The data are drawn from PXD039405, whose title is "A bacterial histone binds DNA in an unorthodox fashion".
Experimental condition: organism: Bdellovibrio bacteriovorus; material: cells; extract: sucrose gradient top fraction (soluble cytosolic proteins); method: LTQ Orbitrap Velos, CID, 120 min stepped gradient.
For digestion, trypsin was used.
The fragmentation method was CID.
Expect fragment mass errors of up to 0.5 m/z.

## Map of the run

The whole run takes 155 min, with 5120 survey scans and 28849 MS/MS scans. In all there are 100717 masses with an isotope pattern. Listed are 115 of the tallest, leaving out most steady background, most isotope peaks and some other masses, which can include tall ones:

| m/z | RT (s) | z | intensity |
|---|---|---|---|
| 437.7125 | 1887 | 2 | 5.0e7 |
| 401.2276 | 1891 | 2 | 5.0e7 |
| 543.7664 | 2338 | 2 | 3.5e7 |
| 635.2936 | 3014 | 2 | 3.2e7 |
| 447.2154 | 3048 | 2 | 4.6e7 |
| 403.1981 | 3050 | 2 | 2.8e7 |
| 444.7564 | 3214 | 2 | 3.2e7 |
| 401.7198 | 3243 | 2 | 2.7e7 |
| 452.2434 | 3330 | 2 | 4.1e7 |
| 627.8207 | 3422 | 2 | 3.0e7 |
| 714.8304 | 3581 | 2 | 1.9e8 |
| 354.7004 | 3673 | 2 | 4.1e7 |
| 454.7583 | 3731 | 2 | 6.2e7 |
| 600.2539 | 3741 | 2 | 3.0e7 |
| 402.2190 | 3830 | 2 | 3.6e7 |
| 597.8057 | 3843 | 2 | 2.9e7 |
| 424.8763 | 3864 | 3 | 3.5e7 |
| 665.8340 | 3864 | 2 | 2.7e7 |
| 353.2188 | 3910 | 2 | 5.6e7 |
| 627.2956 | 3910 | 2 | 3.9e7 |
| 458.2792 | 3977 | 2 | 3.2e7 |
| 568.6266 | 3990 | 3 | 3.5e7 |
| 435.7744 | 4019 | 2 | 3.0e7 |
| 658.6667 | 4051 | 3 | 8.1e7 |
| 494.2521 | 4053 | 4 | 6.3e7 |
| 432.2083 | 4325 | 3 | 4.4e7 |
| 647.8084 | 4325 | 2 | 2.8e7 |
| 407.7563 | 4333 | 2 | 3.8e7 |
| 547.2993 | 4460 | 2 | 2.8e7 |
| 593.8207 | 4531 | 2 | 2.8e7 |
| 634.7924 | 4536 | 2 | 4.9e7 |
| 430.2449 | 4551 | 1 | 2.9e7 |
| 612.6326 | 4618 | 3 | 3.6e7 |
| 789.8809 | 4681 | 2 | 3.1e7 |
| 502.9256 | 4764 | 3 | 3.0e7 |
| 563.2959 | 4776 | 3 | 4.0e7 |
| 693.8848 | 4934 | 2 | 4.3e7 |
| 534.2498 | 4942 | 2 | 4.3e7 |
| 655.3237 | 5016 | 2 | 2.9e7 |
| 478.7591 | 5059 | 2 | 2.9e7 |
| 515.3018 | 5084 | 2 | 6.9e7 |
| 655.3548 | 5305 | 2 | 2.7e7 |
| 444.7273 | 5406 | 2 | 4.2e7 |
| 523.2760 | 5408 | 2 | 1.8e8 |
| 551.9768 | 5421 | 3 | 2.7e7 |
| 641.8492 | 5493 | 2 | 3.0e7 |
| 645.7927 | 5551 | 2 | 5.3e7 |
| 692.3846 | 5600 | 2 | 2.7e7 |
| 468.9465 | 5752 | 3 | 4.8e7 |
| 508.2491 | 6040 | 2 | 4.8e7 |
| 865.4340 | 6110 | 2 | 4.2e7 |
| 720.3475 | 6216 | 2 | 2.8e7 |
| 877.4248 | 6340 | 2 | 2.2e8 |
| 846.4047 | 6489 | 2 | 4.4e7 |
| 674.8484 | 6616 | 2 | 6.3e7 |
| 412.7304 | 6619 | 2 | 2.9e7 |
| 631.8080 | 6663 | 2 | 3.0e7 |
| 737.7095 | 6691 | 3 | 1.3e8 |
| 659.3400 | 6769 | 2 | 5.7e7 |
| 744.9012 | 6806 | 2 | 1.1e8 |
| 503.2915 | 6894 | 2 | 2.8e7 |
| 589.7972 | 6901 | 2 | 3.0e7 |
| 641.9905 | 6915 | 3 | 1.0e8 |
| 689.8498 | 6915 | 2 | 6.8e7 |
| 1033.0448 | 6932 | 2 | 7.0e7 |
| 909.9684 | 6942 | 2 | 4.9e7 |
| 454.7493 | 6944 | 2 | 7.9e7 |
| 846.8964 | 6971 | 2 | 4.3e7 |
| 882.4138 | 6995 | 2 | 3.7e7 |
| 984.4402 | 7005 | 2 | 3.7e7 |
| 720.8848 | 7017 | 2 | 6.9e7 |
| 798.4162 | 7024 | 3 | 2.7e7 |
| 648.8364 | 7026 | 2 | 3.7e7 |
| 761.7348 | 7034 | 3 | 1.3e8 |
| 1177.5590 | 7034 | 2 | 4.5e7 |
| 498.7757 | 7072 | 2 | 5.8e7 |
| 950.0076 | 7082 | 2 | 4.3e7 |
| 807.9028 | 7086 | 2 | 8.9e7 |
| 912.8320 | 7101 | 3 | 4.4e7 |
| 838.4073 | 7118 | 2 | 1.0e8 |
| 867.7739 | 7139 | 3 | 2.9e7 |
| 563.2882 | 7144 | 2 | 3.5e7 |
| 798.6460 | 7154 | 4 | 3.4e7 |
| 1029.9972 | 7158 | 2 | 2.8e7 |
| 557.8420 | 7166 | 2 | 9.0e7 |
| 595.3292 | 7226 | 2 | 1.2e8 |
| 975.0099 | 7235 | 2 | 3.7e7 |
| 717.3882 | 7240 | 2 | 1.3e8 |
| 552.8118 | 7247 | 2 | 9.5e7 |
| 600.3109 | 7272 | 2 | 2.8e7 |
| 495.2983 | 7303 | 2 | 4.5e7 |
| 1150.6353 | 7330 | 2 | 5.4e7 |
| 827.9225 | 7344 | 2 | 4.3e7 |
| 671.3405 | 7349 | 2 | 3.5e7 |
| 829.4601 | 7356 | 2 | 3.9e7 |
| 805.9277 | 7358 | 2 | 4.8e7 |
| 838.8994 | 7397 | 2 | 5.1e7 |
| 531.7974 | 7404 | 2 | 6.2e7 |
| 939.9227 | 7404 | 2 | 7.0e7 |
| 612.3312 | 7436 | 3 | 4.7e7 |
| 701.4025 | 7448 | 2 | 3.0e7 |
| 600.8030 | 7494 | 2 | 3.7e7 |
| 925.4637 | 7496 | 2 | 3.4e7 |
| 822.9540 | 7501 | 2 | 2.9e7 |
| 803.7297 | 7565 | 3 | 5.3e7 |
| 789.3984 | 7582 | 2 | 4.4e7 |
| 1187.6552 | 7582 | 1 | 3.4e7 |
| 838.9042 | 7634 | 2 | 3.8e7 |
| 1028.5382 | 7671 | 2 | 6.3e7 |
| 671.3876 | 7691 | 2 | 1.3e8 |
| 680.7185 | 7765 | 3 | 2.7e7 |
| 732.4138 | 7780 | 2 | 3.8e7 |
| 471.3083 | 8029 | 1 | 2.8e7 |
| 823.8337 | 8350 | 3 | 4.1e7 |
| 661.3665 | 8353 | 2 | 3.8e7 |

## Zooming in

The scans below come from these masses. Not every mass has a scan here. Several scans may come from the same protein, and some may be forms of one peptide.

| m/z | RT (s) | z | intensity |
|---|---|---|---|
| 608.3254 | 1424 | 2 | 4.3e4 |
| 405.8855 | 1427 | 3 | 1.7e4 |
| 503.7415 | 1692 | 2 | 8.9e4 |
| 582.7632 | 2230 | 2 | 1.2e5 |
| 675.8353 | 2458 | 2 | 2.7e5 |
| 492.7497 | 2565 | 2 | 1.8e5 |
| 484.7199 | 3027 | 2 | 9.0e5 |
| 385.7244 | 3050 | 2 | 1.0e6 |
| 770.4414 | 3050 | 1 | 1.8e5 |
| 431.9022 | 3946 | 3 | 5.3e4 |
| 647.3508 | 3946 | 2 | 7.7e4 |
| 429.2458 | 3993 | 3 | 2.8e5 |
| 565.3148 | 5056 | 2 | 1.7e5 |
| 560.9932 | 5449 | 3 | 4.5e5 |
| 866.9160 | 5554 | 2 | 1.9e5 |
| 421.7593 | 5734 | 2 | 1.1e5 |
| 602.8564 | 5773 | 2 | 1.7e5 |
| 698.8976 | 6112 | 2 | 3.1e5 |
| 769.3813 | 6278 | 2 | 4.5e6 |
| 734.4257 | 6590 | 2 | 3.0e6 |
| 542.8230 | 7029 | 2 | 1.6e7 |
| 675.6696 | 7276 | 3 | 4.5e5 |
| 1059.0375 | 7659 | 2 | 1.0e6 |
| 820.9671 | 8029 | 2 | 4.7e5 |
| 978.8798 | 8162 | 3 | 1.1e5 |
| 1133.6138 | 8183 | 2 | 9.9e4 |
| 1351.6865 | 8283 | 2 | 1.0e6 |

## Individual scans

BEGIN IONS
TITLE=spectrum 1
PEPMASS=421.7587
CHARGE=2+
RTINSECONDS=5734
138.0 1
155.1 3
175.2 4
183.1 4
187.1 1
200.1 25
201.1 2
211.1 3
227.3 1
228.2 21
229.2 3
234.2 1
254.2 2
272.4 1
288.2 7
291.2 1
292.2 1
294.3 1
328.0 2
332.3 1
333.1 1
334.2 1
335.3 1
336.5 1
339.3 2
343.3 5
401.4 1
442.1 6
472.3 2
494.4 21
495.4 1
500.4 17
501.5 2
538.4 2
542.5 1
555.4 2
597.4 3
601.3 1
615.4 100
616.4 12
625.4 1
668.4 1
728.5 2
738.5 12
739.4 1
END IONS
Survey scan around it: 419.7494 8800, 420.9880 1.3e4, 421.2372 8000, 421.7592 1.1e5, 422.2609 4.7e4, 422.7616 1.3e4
Sequence: NLDVLLR 0.99
Matched peaks: 175.2 -> y1+, 200.1 -> a2+, 211.1 -> b2-NH3+, 228.2 -> b2+, 288.2 -> y2+, 343.3 -> b3+, 442.1 -> b4+, 500.4 -> y4+, 501.5 -> y4+ isotope, 538.4 -> b5-NH3+, 555.4 -> b5+, 597.4 -> y5-H2O+, 615.4 -> y5+, 616.4 -> y5+ isotope

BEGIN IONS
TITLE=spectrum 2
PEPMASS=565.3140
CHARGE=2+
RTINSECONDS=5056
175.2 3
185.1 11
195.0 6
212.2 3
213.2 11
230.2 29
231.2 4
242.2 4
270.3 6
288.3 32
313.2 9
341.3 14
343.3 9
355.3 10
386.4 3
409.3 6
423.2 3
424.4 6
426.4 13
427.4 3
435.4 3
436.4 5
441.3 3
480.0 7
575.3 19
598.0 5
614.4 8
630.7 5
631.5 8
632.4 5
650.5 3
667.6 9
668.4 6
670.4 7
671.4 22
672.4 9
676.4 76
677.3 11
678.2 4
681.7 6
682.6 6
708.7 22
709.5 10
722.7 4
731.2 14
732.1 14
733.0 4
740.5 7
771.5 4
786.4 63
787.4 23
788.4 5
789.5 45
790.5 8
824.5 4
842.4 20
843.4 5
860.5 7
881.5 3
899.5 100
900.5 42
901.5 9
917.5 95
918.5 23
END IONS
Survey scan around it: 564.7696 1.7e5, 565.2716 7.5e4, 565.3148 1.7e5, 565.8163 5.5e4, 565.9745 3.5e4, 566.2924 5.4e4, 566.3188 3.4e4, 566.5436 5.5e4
Sequence: LVGALTDGDIR 0.99
Matched peaks: 175.2 -> y1+, 185.1 -> a2+, 213.2 -> b2+, 242.2 -> a3+, 288.3 -> y2+, 313.2 -> a4+, 341.3 -> b4+, 436.4 -> b5-H2O+, 575.3 -> y5+, 670.4 -> b7+, 676.4 -> y6+, 677.3 -> y6+ isotope, 771.5 -> y7-H2O+, 789.5 -> y7+, 790.5 -> y7+ isotope, 824.5 -> b9-H2O+, 842.4 -> b9+, 860.5 -> y8+, 917.5 -> y9+, 918.5 -> y9+ isotope

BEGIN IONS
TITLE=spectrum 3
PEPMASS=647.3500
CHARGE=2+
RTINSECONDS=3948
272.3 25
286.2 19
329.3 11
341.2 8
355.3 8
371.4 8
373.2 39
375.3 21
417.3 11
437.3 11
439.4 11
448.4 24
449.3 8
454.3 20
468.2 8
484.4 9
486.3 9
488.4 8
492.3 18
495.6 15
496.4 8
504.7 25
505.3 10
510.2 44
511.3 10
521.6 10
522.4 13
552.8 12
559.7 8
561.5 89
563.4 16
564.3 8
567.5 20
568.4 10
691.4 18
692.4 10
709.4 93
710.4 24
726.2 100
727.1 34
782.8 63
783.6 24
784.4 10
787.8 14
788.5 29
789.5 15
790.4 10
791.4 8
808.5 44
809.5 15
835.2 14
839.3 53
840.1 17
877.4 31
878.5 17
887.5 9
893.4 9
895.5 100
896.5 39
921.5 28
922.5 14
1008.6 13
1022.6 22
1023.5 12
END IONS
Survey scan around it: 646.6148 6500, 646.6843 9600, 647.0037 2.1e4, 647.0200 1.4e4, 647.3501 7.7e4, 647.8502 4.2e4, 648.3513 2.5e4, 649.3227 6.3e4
Sequence: GDLLSVQAHTPR 0.99
Matched peaks: 272.3 -> y2+, 286.2 -> b3+, 355.3 -> y6++ or y3-H2O+, 373.2 -> y3+, 448.4 -> y8++, 486.3 -> b5+, 492.3 -> y4-H2O+, 510.2 -> y4+, 511.3 -> y4+ isotope, 561.5 -> y10++, 563.4 -> y5-H2O+, 691.4 -> y6-H2O+, 709.4 -> y6+, 710.4 -> y6+ isotope, 808.5 -> y7+, 809.5 -> y7+ isotope, 895.5 -> y8+, 896.5 -> y8+ isotope, 921.5 -> b9+, 922.5 -> b9+ isotope, 1008.6 -> y9+, 1022.6 -> b10+, 1023.5 -> b10+ isotope

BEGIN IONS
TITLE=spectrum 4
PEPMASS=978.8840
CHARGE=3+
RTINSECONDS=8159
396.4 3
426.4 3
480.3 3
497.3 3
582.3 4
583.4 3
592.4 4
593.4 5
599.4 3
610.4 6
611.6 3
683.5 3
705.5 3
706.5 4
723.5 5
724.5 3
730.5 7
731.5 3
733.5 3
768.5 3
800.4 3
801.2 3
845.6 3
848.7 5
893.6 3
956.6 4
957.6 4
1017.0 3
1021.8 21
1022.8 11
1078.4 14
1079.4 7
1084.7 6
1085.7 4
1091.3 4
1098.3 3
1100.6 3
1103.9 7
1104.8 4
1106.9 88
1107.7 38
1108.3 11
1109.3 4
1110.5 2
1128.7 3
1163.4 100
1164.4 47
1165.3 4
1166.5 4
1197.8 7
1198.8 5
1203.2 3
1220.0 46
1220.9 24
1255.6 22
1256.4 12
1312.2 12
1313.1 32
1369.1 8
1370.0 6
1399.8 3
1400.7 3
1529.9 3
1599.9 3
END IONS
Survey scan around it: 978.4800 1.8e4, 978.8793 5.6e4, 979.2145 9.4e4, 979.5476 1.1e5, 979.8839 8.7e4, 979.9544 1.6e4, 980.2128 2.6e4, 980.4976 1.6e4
Sequence: TPLNAIIGITDILAESDLKPEQSQLVR 0.99
Matched peaks: 426.4 -> b4+, 480.3 -> b5-NH3+, 497.3 -> b5+, 592.4 -> b6-H2O+, 593.4 -> b6-NH3+, 599.4 -> y10++, 610.4 -> b6+, 611.6 -> b6+ isotope, 705.5 -> b7-H2O+, 706.5 -> b7-NH3+, 723.5 -> b7+, 724.5 -> b7+ isotope, 730.5 -> y6+, 731.5 -> y6+ isotope, 768.5 -> b15++, 800.4 -> y14++, 893.6 -> b9+, 956.6 -> y8+, 1021.8 -> y18++, 1078.4 -> y19++, 1084.7 -> y9+, 1085.7 -> y9+ isotope, 1106.9 -> y20++, 1163.4 -> y21++, 1197.8 -> y10+, 1198.8 -> y10+ isotope, 1220.0 -> y22++, 1255.6 -> y23++, 1312.2 -> y24++, 1369.1 -> y25++, 1399.8 -> y12+, 1400.7 -> y12+ isotope, 1599.9 -> y14+

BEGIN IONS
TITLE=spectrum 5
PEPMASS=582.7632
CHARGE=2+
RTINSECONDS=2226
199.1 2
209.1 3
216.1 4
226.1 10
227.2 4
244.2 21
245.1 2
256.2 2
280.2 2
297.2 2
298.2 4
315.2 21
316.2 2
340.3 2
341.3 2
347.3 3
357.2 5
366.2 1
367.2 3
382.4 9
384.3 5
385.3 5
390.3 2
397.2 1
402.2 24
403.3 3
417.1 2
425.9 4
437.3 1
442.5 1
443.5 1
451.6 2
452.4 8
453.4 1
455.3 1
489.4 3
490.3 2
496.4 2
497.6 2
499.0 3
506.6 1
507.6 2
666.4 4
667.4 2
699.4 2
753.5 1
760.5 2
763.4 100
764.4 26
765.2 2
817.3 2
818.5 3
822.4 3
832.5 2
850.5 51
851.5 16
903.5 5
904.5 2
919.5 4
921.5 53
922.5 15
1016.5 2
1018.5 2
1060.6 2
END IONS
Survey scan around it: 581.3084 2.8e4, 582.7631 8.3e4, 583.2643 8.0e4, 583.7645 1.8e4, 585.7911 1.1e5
Sequence: NEASPGM[Oxidation]DSLK 0.99
Matched peaks: 216.1 -> a2+, 226.1 -> b2-H2O+, 244.2 -> b2+, 298.2 -> b3-NH3+, 315.2 -> b3+, 347.3 -> y3+, 382.4 -> y7++, 384.3 -> b4-H2O+, 402.2 -> b4+, 403.3 -> b4+ isotope, 425.9 -> y8++, 666.4 -> y6+, 667.4 -> y6+ isotope, 763.4 -> y7+, 764.4 -> y7+ isotope, 818.5 -> b8+, 850.5 -> y8+, 851.5 -> y8+ isotope, 903.5 -> y9-H2O+, 921.5 -> y9+, 922.5 -> y9+ isotope, 1018.5 -> b10+

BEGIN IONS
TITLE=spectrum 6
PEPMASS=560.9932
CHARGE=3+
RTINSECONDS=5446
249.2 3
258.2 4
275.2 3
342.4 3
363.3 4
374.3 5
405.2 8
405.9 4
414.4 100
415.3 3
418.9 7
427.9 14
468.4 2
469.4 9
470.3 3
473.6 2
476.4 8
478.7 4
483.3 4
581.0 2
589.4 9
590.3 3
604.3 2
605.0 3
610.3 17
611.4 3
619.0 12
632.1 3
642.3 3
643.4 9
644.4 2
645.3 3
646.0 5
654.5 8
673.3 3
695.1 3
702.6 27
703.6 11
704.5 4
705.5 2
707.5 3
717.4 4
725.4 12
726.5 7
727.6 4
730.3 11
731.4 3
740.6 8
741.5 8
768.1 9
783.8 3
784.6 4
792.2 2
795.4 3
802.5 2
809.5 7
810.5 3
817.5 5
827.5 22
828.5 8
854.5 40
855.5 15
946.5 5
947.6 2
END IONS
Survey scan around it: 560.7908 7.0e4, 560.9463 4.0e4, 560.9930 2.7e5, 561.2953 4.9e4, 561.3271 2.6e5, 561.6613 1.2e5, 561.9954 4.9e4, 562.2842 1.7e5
Sequence: GRGIILDEPSVVAVQK 0.99
Matched peaks: 275.2 -> y2+, 414.4 -> y8++, 427.9 -> b8++, 476.4 -> b9++, 619.0 -> b12++, 643.4 -> y6+, 644.4 -> y6+ isotope, 707.5 -> b7-H2O+, 725.4 -> b7+, 726.5 -> b7+ isotope, 730.3 -> y7+, 731.4 -> y7+ isotope, 768.1 -> b15++, 827.5 -> y8+, 828.5 -> y8+ isotope, 854.5 -> b8+, 855.5 -> b8+ isotope

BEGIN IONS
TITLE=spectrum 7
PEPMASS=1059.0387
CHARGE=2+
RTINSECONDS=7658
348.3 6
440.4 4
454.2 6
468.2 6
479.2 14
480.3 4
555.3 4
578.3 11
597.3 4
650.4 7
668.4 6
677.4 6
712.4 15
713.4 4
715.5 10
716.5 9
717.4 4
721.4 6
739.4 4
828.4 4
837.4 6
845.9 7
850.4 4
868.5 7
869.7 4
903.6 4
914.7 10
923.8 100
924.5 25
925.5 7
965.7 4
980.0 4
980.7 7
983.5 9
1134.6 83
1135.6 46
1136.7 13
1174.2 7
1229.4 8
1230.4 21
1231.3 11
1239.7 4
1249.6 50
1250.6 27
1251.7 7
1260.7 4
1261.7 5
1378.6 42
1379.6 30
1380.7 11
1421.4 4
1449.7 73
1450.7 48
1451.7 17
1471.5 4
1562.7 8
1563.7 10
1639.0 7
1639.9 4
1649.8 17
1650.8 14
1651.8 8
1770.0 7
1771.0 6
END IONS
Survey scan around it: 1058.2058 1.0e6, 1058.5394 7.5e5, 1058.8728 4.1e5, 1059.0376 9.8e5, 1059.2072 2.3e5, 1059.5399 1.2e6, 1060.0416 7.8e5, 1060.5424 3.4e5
Sequence: TGLPVSIAEDPLSC[Carbamidomethyl]VVMGSGK 0.99
Matched peaks: 348.3 -> y4+, 440.4 -> a5+, 468.2 -> b5+, 479.2 -> y5+, 480.3 -> y5+ isotope, 555.3 -> b6+, 578.3 -> y6+, 650.4 -> b7-H2O+, 668.4 -> b7+, 677.4 -> y7+, 721.4 -> b8-H2O+, 739.4 -> b8+, 837.4 -> y8+, 850.4 -> b9-H2O+, 868.5 -> b9+, 869.7 -> b9+ isotope, 914.7 -> y18-H2O++, 923.8 -> y18++, 965.7 -> b10-H2O+, 980.0 -> y19++, 983.5 -> b10+, 1134.6 -> y11+, 1135.6 -> y11+ isotope, 1249.6 -> y12+, 1250.6 -> y12+ isotope, 1378.6 -> y13+, 1379.6 -> y13+ isotope, 1449.7 -> y14+, 1450.7 -> y14+ isotope, 1562.7 -> y15+, 1649.8 -> y16+, 1650.8 -> y16+ isotope, 1770.0 -> b17+, 1771.0 -> b17+ isotope

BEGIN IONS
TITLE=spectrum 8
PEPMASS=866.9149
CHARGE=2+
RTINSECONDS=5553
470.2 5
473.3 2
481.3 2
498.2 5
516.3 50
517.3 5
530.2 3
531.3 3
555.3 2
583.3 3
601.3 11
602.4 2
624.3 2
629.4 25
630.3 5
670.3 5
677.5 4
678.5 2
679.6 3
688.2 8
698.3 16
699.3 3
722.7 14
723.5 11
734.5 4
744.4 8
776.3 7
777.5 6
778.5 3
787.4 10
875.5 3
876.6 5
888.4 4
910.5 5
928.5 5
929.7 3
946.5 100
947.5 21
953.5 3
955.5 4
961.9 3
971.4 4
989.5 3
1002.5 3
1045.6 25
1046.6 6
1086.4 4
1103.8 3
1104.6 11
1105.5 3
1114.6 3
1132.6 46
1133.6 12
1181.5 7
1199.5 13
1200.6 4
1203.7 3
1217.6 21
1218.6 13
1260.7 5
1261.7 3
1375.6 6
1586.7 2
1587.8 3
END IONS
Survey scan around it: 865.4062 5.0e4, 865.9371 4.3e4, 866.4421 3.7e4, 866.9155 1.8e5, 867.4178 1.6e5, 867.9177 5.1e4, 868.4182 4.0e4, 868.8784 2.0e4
Sequence: DIEDGASVTTDLPQGSK 0.99
Matched peaks: 473.3 -> b4+, 498.2 -> y5-H2O+, 516.3 -> y5+, 517.3 -> y5+ isotope, 530.2 -> b5+, 583.3 -> b6-H2O+, 601.3 -> b6+, 629.4 -> y6+, 630.3 -> y6+ isotope, 670.3 -> b7-H2O+, 688.2 -> b7+, 744.4 -> y7+, 787.4 -> b8+, 888.4 -> b9+, 928.5 -> y9-H2O+, 946.5 -> y9+, 947.5 -> y9+ isotope, 971.4 -> b10-H2O+, 989.5 -> b10+, 1045.6 -> y10+, 1046.6 -> y10+ isotope, 1086.4 -> b11-H2O+, 1104.6 -> b11+, 1105.5 -> b11+ isotope, 1114.6 -> y11-H2O+, 1132.6 -> y11+, 1133.6 -> y11+ isotope, 1199.5 -> b12-H2O+, 1200.6 -> b12-H2O+ isotope, 1203.7 -> y12+, 1217.6 -> b12+, 1218.6 -> b12+ isotope, 1260.7 -> y13+, 1261.7 -> y13+ isotope, 1586.7 -> b16+, 1587.8 -> b16+ isotope

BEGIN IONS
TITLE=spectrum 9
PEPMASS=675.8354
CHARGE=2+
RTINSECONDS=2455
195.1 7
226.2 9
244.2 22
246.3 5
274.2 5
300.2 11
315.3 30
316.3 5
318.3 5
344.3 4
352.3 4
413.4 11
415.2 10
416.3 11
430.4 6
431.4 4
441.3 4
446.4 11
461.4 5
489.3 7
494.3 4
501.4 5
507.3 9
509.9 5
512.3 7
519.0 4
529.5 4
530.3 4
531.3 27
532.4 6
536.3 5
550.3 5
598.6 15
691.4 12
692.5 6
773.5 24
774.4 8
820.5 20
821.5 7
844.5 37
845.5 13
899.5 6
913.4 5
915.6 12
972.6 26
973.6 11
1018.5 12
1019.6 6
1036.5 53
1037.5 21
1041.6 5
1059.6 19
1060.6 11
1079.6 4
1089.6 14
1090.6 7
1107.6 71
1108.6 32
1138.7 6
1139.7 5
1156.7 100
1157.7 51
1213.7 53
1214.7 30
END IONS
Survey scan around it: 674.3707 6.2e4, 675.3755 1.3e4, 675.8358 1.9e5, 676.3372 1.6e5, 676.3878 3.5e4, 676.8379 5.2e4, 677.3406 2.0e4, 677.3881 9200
Sequence: HGPSGAALETDAPK 0.99
Matched peaks: 195.1 -> b2+, 226.2 -> y2-H2O+, 244.2 -> y2+, 274.2 -> b3-H2O+, 315.3 -> y3+, 430.4 -> y4+, 489.3 -> b6-H2O+, 507.3 -> b6+, 530.3 -> y11++, 531.3 -> y5+, 532.4 -> y5+ isotope, 550.3 -> a7+, 598.6 -> y13-H2O++, 691.4 -> b8+, 692.5 -> b8+ isotope, 773.5 -> y7+, 774.4 -> y7+ isotope, 820.5 -> b9+, 821.5 -> b9+ isotope, 844.5 -> y8+, 845.5 -> y8+ isotope, 915.6 -> y9+, 972.6 -> y10+, 973.6 -> y10+ isotope, 1018.5 -> b11-H2O+, 1019.6 -> b11-H2O+ isotope, 1036.5 -> b11+, 1037.5 -> b11+ isotope, 1041.6 -> y11-H2O+, 1059.6 -> y11+, 1060.6 -> y11+ isotope, 1079.6 -> a12+, 1089.6 -> b12-H2O+, 1107.6 -> b12+, 1108.6 -> b12+ isotope, 1138.7 -> y12-H2O+, 1156.7 -> y12+, 1157.7 -> y12+ isotope, 1213.7 -> y13+, 1214.7 -> y13+ isotope

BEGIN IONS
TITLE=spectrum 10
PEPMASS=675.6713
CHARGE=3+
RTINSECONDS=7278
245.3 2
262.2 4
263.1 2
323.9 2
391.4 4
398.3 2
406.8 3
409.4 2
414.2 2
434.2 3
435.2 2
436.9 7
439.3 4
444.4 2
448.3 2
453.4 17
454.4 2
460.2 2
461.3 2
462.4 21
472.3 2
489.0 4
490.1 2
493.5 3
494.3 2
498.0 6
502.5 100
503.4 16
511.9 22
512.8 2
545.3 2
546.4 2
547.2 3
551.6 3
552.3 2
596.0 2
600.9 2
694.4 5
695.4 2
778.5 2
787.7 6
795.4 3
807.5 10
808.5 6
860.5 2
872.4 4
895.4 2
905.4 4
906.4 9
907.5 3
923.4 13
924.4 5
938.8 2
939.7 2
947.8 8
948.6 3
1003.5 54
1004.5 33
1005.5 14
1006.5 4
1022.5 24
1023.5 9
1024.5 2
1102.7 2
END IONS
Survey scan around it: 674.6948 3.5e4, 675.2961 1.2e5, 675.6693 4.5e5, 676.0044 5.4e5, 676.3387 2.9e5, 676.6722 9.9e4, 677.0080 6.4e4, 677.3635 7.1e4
Sequence: QSVHPDMQVPVLFHYDI 0.99
Matched peaks: 434.2 -> b4-H2O+, 453.4 -> b8-H2O++, 462.4 -> b8++, 502.5 -> y8++, 511.9 -> b9++, 547.2 -> y4+, 694.4 -> y5+, 695.4 -> y5+ isotope, 795.4 -> b7+, 807.5 -> y6+, 906.4 -> y7+ or b8-NH3+, 923.4 -> b8+, 924.4 -> b8+ isotope, 947.8 -> b16++, 1003.5 -> y8+, 1004.5 -> y8+ isotope, 1022.5 -> b9+, 1023.5 -> b9+ isotope, 1102.7 -> y9+

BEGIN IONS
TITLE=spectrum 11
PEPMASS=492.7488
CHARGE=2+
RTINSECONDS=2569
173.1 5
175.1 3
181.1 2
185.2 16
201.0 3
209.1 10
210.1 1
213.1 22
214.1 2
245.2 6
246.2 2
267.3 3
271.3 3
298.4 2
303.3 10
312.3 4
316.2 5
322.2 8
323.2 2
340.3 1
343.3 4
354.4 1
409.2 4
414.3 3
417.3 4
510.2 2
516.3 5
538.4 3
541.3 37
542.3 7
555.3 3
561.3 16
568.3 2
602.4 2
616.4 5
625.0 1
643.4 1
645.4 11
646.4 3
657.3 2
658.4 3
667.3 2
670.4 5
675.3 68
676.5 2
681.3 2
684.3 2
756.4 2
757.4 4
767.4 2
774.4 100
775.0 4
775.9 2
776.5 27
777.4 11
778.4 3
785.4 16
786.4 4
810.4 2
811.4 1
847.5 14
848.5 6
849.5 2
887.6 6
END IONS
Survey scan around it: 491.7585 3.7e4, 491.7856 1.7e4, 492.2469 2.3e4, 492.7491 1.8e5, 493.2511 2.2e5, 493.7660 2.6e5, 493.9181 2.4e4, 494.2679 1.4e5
Sequence: HAMEVLER 0.90
Matched peaks: 175.1 -> y1+, 181.1 -> a2+, 209.1 -> b2+, 312.3 -> a3+, 322.2 -> b3-H2O+, 417.3 -> y3+, 516.3 -> y4+, 568.3 -> b5+, 645.4 -> y5+, 646.4 -> y5+ isotope, 776.5 -> y6+, 777.4 -> y6+ isotope, 810.4 -> b7+, 847.5 -> y7+, 848.5 -> y7+ isotope

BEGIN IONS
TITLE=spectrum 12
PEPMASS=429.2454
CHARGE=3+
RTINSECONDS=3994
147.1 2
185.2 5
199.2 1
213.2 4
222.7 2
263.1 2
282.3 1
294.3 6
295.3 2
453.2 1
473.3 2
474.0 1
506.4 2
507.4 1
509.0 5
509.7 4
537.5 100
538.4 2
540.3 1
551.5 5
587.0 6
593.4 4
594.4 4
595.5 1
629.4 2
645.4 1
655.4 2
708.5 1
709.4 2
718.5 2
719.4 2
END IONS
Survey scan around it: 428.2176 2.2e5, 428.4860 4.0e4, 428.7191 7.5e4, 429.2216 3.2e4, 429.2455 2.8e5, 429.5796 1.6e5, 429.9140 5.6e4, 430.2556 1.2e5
Sequence: LVGALTDGDIRR 0.90
Matched peaks: 185.2 -> a2+, 213.2 -> b2+, 473.3 -> y8++, 509.0 -> y9++, 537.5 -> y10++, 587.0 -> y11++

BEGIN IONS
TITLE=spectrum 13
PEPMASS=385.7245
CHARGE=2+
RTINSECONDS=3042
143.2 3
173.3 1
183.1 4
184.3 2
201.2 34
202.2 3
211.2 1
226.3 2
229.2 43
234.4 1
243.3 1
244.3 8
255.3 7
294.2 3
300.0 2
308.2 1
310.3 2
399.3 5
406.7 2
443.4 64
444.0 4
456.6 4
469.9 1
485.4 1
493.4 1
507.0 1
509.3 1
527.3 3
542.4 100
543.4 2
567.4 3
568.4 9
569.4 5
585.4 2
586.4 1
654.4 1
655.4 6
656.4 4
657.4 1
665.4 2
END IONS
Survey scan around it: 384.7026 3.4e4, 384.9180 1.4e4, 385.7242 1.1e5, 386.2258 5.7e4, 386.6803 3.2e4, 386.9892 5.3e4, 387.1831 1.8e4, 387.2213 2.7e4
Sequence: DLVAGAPK 0.99
Matched peaks: 201.2 -> a2+, 226.3 -> y2-H2O+, 229.2 -> b2+, 244.3 -> y2+, 310.3 -> b3-H2O+, 399.3 -> b4+, 443.4 -> y5+, 527.3 -> b6+, 542.4 -> y6+, 543.4 -> y6+ isotope, 655.4 -> y7+

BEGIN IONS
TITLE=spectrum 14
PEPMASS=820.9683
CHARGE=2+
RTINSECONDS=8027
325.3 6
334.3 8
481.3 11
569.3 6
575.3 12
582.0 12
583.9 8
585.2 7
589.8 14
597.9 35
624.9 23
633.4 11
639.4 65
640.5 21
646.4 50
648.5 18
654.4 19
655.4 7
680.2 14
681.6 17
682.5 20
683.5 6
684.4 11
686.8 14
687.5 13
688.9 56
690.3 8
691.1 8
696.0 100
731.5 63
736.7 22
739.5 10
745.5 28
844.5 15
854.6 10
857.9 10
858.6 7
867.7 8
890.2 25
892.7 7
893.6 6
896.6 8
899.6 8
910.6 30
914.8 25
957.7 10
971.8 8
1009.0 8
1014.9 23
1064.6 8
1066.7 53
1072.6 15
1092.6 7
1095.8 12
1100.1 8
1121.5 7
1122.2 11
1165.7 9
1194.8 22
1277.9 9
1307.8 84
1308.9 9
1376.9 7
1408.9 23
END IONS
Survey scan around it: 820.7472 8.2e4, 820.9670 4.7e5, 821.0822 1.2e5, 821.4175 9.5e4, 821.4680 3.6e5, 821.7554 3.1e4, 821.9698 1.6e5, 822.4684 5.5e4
Sequence: VLDQLDLLRQLTVD 0.99
Matched peaks: 334.3 -> y3+, 569.3 -> b5+, 575.3 -> y5+, 597.9 -> b10++, 654.4 -> b11++, 684.4 -> b6+, 731.5 -> y6+, 844.5 -> y7+, 892.7 -> b8-H2O+, 910.6 -> b8+, 957.7 -> y8+, 1066.7 -> b9+, 1072.6 -> y9+, 1194.8 -> b10+, 1307.8 -> b11+, 1308.9 -> b11+ isotope, 1408.9 -> b12+

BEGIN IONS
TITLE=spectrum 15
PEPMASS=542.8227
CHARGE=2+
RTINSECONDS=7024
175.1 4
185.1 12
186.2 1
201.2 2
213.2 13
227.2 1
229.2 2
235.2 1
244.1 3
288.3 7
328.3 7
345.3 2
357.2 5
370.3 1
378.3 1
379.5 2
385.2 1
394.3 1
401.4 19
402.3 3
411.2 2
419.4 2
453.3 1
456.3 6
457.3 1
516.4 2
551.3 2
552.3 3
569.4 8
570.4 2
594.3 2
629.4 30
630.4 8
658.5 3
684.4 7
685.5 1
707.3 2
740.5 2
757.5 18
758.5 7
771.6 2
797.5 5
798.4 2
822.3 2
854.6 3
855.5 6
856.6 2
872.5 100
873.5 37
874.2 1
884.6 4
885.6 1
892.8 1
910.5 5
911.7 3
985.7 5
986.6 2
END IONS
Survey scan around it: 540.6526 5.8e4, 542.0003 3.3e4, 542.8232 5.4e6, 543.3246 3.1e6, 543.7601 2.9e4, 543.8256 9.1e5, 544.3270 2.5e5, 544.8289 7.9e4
Against scan 14, the neutral mass is about 556.29 Da lighter. Recurring here: that scan's b5+, b6+ and b8+. Shifted by that mass: scan 14's y6+ to 175.1 (y1+ here), y7+ to 288.3 (y2+ here), y8+ to 401.4 (y3+ here).
Sequence: VLDQLDLLR 0.99
Matched peaks: 175.1 -> y1+, 185.1 -> a2+, 213.2 -> b2+, 288.3 -> y2+, 328.3 -> b3+, 379.5 -> y6++, 401.4 -> y3+, 402.3 -> y3+ isotope, 456.3 -> b4+, 457.3 -> b4+ isotope, 552.3 -> b5-NH3+, 569.4 -> b5+, 570.4 -> b5+ isotope, 629.4 -> y5+, 630.4 -> y5+ isotope, 684.4 -> b6+, 685.5 -> b6+ isotope, 757.5 -> y6+, 758.5 -> y6+ isotope, 797.5 -> b7+, 798.4 -> b7+ isotope, 854.6 -> y7-H2O+, 855.5 -> y7-NH3+, 856.6 -> y7-NH3+ isotope, 872.5 -> y7+, 873.5 -> y7+ isotope, 910.5 -> b8+, 911.7 -> b8+ isotope, 985.7 -> y8+, 986.6 -> y8+ isotope

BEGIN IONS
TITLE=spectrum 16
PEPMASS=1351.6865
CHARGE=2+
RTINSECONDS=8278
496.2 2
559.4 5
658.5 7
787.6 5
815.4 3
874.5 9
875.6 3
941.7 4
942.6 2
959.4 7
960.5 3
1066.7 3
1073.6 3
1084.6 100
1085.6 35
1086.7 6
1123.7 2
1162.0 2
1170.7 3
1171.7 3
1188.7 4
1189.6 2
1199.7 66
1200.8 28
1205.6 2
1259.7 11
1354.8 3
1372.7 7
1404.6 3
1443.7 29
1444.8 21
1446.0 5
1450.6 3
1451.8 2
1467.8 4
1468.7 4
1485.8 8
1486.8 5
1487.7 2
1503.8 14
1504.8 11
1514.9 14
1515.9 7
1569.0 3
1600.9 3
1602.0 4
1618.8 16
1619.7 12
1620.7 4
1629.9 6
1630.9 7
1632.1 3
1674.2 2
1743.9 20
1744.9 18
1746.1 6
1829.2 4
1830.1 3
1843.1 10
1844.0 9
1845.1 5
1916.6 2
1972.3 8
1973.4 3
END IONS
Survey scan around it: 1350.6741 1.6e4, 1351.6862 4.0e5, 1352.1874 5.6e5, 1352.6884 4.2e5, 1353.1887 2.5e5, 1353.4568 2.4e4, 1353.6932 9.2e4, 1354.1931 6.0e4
Sequence: TIEITSSQVNDALMDPLSEVVDAVR 0.99
Matched peaks: 559.4 -> y5+, 658.5 -> y6+, 787.6 -> y7+, 815.4 -> y15++, 874.5 -> y8+, 875.6 -> y8+ isotope, 941.7 -> b9-H2O+, 959.4 -> b9+, 960.5 -> b9+ isotope, 1066.7 -> y10-H2O+, 1073.6 -> b10+, 1084.6 -> y10+, 1085.6 -> y10+ isotope, 1123.7 -> y21++, 1170.7 -> b11-H2O+, 1188.7 -> b11+, 1189.6 -> b11+ isotope, 1199.7 -> y11+, 1200.8 -> y11+ isotope, 1259.7 -> b12+, 1354.8 -> b13-H2O+, 1372.7 -> b13+, 1443.7 -> y13+, 1444.8 -> y13+ isotope, 1485.8 -> b14-H2O+, 1503.8 -> b14+, 1504.8 -> b14+ isotope, 1514.9 -> y14+, 1515.9 -> y14+ isotope, 1600.9 -> b15-H2O+, 1618.8 -> b15+, 1619.7 -> b15+ isotope, 1629.9 -> y15+, 1630.9 -> y15+ isotope, 1743.9 -> y16+, 1744.9 -> y16+ isotope, 1843.1 -> y17+, 1844.0 -> y17+ isotope

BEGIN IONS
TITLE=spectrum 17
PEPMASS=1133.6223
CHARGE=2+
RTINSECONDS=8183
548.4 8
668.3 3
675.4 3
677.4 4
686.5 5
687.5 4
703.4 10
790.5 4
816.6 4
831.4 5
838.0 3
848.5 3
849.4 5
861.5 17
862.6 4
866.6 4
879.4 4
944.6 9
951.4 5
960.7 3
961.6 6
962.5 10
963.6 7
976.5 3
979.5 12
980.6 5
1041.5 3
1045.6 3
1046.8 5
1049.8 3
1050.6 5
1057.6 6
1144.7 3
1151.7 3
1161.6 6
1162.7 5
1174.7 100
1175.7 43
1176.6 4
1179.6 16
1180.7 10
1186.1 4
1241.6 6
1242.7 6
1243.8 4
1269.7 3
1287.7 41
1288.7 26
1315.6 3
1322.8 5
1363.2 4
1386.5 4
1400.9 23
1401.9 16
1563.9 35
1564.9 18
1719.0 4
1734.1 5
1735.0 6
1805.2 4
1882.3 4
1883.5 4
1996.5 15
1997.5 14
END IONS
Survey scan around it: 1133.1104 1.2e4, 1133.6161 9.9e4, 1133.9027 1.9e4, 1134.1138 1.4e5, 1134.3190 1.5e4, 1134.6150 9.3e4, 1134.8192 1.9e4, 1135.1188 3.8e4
Sequence: TFVNAGIYILSPEALEYIPR 0.90
Matched peaks: 548.4 -> y4+, 675.4 -> a7+, 677.4 -> y5+, 686.5 -> b7-NH3+, 703.4 -> b7+, 790.5 -> y6+, 848.5 -> b8-H2O+, 849.4 -> b8-NH3+, 861.5 -> y7+, 862.6 -> y7+ isotope, 866.6 -> b8+, 961.6 -> b9-H2O+, 962.5 -> b9-NH3+, 963.6 -> b9-NH3+ isotope, 979.5 -> b9+, 980.6 -> b9+ isotope, 1151.7 -> a11+, 1161.6 -> b11-H2O+, 1174.7 -> y10+, 1175.7 -> y10+ isotope, 1179.6 -> b11+, 1180.7 -> b11+ isotope, 1269.7 -> y11-H2O+, 1287.7 -> y11+, 1288.7 -> y11+ isotope, 1400.9 -> y12+, 1401.9 -> y12+ isotope, 1563.9 -> y13+, 1564.9 -> y13+ isotope, 1719.0 -> b16+, 1734.1 -> y15+, 1735.0 -> y15+ isotope

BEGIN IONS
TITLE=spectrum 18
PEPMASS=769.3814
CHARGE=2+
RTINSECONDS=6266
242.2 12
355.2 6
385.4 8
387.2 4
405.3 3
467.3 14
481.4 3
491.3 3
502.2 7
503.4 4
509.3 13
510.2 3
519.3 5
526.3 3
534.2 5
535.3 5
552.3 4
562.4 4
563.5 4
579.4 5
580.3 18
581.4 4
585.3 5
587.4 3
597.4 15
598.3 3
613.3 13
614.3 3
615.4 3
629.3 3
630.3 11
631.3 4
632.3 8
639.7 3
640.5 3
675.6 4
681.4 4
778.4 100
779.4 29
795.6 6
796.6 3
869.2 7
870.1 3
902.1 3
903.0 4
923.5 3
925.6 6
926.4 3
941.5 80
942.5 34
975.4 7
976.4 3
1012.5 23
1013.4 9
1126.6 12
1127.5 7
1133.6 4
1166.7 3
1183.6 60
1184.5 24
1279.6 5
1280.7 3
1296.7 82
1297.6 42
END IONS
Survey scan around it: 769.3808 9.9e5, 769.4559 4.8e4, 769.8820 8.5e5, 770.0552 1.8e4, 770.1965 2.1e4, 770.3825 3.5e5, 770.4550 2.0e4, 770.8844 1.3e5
Sequence: IQIGNAYPFEEEK 0.99
Matched peaks: 242.2 -> b2+, 355.2 -> b3+, 387.2 -> y3-H2O+, 405.3 -> y3+, 509.3 -> b5-NH3+, 510.2 -> b5-NH3+ isotope, 526.3 -> b5+, 534.2 -> y4+, 579.4 -> b6-H2O+, 580.3 -> b6-NH3+, 581.4 -> b6-NH3+ isotope, 597.4 -> b6+, 598.3 -> b6+ isotope, 681.4 -> y5+, 778.4 -> y6+, 779.4 -> y6+ isotope, 923.5 -> y7-H2O+, 941.5 -> y7+, 942.5 -> y7+ isotope, 1012.5 -> y8+, 1013.4 -> y8+ isotope, 1126.6 -> y9+, 1127.5 -> y9+ isotope, 1133.6 -> b10+, 1183.6 -> y10+, 1184.5 -> y10+ isotope, 1279.6 -> y11-NH3+, 1280.7 -> y11-NH3+ isotope, 1296.7 -> y11+, 1297.6 -> y11+ isotope

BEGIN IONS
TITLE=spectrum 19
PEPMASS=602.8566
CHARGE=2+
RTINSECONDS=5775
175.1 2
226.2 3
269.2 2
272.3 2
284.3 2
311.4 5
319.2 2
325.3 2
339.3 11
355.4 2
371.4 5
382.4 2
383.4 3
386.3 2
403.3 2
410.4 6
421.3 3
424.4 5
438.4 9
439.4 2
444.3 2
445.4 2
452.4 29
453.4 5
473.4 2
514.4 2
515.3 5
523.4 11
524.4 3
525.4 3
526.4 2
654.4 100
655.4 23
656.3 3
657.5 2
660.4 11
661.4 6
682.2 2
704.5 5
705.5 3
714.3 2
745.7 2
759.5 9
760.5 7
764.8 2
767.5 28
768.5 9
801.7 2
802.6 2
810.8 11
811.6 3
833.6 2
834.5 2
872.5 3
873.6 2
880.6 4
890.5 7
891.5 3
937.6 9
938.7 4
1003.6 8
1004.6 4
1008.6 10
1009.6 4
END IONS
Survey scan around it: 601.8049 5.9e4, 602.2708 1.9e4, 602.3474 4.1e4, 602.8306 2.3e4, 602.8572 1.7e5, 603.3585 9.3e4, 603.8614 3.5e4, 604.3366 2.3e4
Sequence: VPAGLLPGEVPR 0.99
Matched peaks: 175.1 -> y1+, 272.3 -> y2+, 371.4 -> y3+, 410.4 -> a5+, 438.4 -> b5+, 439.4 -> b5+ isotope, 523.4 -> a6+, 654.4 -> y6+, 655.4 -> y6+ isotope, 767.5 -> y7+, 768.5 -> y7+ isotope, 834.5 -> b9+, 880.6 -> y8+, 937.6 -> y9+, 938.7 -> y9+ isotope, 1008.6 -> y10+, 1009.6 -> y10+ isotope

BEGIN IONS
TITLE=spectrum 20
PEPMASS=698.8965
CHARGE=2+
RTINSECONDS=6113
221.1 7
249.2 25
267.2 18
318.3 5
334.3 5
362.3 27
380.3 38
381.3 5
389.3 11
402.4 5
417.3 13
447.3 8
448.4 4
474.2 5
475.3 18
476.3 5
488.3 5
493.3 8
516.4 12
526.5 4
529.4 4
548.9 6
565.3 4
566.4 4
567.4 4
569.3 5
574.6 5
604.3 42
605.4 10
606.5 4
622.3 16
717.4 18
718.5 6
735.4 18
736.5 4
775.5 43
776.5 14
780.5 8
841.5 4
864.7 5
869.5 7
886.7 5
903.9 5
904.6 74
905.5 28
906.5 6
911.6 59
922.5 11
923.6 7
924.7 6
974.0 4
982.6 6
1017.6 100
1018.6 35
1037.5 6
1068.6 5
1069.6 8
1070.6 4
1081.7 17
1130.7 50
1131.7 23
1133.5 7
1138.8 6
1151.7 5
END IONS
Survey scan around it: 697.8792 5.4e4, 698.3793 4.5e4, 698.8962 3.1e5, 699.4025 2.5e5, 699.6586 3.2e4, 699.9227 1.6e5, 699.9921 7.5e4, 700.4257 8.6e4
Sequence: EHIIEIPYGVVK 0.99
Matched peaks: 249.2 -> b2-H2O+, 267.2 -> b2+, 362.3 -> b3-H2O+, 380.3 -> b3+, 381.3 -> b3+ isotope, 402.4 -> y4+, 475.3 -> b4-H2O+, 493.3 -> b4+, 565.3 -> y5+, 604.3 -> b5-H2O+, 605.4 -> b5-H2O+ isotope, 622.3 -> b5+, 717.4 -> b6-H2O+, 718.5 -> b6-H2O+ isotope, 735.4 -> b6+, 736.5 -> b6+ isotope, 775.5 -> y7+, 776.5 -> y7+ isotope, 904.6 -> y8+, 905.5 -> y8+ isotope, 1017.6 -> y9+, 1018.6 -> y9+ isotope, 1130.7 -> y10+, 1131.7 -> y10+ isotope, 1151.7 -> b10+

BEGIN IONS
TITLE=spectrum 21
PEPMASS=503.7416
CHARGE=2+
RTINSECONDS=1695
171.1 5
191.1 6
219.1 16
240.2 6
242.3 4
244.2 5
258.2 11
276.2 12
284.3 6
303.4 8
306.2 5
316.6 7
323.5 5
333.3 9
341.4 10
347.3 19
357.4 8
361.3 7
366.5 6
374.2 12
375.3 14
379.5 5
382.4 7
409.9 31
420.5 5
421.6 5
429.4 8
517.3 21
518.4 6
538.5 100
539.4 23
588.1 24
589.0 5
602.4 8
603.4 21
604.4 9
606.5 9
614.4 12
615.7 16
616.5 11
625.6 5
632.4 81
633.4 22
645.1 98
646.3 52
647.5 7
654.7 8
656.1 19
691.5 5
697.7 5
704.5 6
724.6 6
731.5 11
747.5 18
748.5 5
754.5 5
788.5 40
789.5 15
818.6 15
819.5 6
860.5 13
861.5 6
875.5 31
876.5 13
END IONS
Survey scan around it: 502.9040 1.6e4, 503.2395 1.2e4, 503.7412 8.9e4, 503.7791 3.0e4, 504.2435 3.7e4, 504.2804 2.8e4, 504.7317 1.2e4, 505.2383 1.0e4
Sequence: MSGVYQGHK 0.99
Matched peaks: 191.1 -> a2+, 219.1 -> b2+, 258.2 -> b3-H2O+, 276.2 -> b3+, 284.3 -> y2+, 341.4 -> y3+, 347.3 -> a4+, 375.3 -> b4+, 614.4 -> y5-H2O+, 632.4 -> y5+, 633.4 -> y5+ isotope, 731.5 -> y6+, 788.5 -> y7+, 789.5 -> y7+ isotope, 860.5 -> b8+, 861.5 -> b8+ isotope, 875.5 -> y8+, 876.5 -> y8+ isotope

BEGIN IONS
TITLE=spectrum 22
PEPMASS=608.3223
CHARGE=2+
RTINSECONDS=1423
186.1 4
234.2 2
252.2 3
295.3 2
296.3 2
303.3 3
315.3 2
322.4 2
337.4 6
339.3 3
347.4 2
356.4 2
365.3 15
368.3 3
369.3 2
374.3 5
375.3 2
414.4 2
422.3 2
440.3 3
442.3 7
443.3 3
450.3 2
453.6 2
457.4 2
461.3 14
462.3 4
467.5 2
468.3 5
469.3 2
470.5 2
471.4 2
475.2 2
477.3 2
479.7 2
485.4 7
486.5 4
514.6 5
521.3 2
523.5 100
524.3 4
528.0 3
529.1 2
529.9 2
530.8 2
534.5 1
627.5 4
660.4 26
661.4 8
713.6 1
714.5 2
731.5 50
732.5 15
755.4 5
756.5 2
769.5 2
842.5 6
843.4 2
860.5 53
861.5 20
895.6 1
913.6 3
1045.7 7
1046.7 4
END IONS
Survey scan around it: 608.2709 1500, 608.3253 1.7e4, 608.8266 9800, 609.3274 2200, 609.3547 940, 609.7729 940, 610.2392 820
Sequence: AVK[Carbamidomethyl]EAAQSAGAR 0.90
Matched peaks: 303.3 -> y3+, 339.3 -> b3-NH3+, 356.4 -> b3+, 374.3 -> y4+, 375.3 -> y4+ isotope, 461.3 -> y5+, 462.3 -> y5+ isotope, 468.3 -> b4-NH3+, 469.3 -> b4-NH3+ isotope, 485.4 -> b4+, 523.5 -> y10++, 627.5 -> b6+, 660.4 -> y7+, 661.4 -> y7+ isotope, 731.5 -> y8+, 732.5 -> y8+ isotope, 755.4 -> b7+, 756.5 -> b7+ isotope, 860.5 -> y9+, 861.5 -> y9+ isotope, 913.6 -> b9+, 1045.7 -> y10+, 1046.7 -> y10+ isotope

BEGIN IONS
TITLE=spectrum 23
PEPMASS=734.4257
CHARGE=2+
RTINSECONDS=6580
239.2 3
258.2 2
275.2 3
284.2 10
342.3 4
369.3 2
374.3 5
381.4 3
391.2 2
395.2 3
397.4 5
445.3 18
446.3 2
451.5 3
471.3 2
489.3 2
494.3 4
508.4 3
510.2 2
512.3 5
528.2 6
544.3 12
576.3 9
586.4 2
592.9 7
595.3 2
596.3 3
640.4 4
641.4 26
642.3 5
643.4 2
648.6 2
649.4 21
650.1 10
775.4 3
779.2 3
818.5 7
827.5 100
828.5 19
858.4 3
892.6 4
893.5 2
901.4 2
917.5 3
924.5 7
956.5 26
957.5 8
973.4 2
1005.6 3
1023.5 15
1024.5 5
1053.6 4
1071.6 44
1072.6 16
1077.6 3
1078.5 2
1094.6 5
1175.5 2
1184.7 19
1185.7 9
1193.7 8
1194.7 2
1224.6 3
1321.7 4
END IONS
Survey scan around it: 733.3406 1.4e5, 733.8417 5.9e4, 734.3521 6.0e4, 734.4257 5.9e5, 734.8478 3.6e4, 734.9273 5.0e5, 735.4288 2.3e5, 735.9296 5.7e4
Against scan 6, this peptide measures about 213.12 Da lighter. Recurring here: that scan's y2+, y6+ and y8+. Shifted by that mass: that scan's b7+ to 512.3 (b5+ here), b8+ to 641.4 (b6+ here).
Sequence: GIILDEPSVVAVQK 0.99
Matched peaks: 258.2 -> y2-NH3+, 275.2 -> y2+, 284.2 -> b3+, 369.3 -> a4+, 374.3 -> y3+, 397.4 -> b4+, 445.3 -> y4+, 446.3 -> y4+ isotope, 494.3 -> b5-H2O+, 512.3 -> b5+, 544.3 -> y5+, 592.9 -> y11++, 641.4 -> b6+, 642.3 -> b6+ isotope, 643.4 -> y6+, 649.4 -> y12++, 827.5 -> y8+, 828.5 -> y8+ isotope, 924.5 -> b9+, 956.5 -> y9+, 957.5 -> y9+ isotope, 1005.6 -> b10-H2O+, 1023.5 -> b10+, 1024.5 -> b10+ isotope, 1053.6 -> y10-H2O+, 1071.6 -> y10+, 1072.6 -> y10+ isotope, 1094.6 -> b11+, 1184.7 -> y11+, 1185.7 -> y11+ isotope, 1193.7 -> b12+, 1194.7 -> b12+ isotope, 1321.7 -> b13+

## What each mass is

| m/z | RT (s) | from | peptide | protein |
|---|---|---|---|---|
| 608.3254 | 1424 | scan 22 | AVK[Carbamidomethyl]EAAQSAGAR | mreB |
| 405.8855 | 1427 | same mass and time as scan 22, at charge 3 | AVK[Carbamidomethyl]EAAQSAGAR | mreB |
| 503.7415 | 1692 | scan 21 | MSGVYQGHK | Putative stress-induced protein OsmC (Q6MR03) |
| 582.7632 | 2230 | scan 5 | NEASPGM[Oxidation]DSLK | Outer membrane protein beta-barrel domain-containing protein (Q6MM32) |
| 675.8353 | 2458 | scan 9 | HGPSGAALETDAPK | Putative stress-induced protein OsmC (Q6MR03) |
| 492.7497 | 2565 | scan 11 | HAMEVLER | Mannose-1-phosphate guanyltransferase (Q6MME9) |
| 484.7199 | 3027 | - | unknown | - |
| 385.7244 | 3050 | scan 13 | DLVAGAPK | mreB |
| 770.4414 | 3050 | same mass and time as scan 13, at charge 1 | DLVAGAPK | mreB |
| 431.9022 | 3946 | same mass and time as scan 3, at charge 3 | GDLLSVQAHTPR | trmD |
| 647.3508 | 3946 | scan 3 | GDLLSVQAHTPR | trmD |
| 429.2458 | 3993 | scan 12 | LVGALTDGDIRR | Mannose-1-phosphate guanyltransferase (Q6MME9) |
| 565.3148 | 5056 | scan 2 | LVGALTDGDIR | Mannose-1-phosphate guanyltransferase (Q6MME9) |
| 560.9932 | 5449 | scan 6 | GRGIILDEPSVVAVQK | mreB |
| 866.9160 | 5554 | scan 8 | DIEDGASVTTDLPQGSK | Sensory/regulatory protein RpfC (Q6MQ84) |
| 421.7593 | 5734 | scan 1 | NLDVLLR | mreB |
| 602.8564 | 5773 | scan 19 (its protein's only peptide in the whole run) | VPAGLLPGEVPR | Probable cytochrome c (Q6MJV0) (rests on one peptide) |
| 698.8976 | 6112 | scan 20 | EHIIEIPYGVVK | Mannose-1-phosphate guanyltransferase (Q6MME9) |
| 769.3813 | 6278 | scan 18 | IQIGNAYPFEEEK | mreB |
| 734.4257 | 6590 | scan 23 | GIILDEPSVVAVQK | mreB |
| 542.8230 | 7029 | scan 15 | VLDQLDLLR | mreB |
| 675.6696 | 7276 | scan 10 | QSVHPDMQVPVLFHYDI | Putative stress-induced protein OsmC (Q6MR03) |
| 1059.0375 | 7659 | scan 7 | TGLPVSIAEDPLSC[Carbamidomethyl]VVMGSGK | mreB |
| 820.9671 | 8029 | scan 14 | VLDQLDLLRQLTVD | mreB |
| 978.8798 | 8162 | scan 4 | TPLNAIIGITDILAESDLKPEQSQLVR | Sensory/regulatory protein RpfC (Q6MQ84) |
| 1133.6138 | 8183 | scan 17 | TFVNAGIYILSPEALEYIPR | Mannose-1-phosphate guanyltransferase (Q6MME9) |
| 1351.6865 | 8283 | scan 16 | TIEITSSQVNDALMDPLSEVVDAVR | mreB |

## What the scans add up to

- Scans 1, 6, 7, 13, 14, 15, 16, 18, 22 and 23: 10 peptides of Cell shape-determining protein MreB (mreB, Q6MR84). These scans cover residues 46-61, 143-154, 238-250, 258-290, 320-326 and 329-363 of its 363 residues.
- Scans 2, 11, 12, 17 and 20: 5 peptides of Mannose-1-phosphate guanyltransferase (Bd1685, Q6MME9). These scans cover residues 17-24, 39-50, 252-263 and 280-299 of its 350 residues.
- Scans 4 and 8: 2 peptides of Sensory/regulatory protein RpfC (Bd0596, Q6MQ84). These scans cover residues 120-136 and 541-567 of its 909 residues.
- Scans 9, 10 and 21: 3 peptides of Putative stress-induced protein OsmC (Bd0298, Q6MR03). These scans cover residues 4-12, 18-31 and 119-135 of its 135 residues.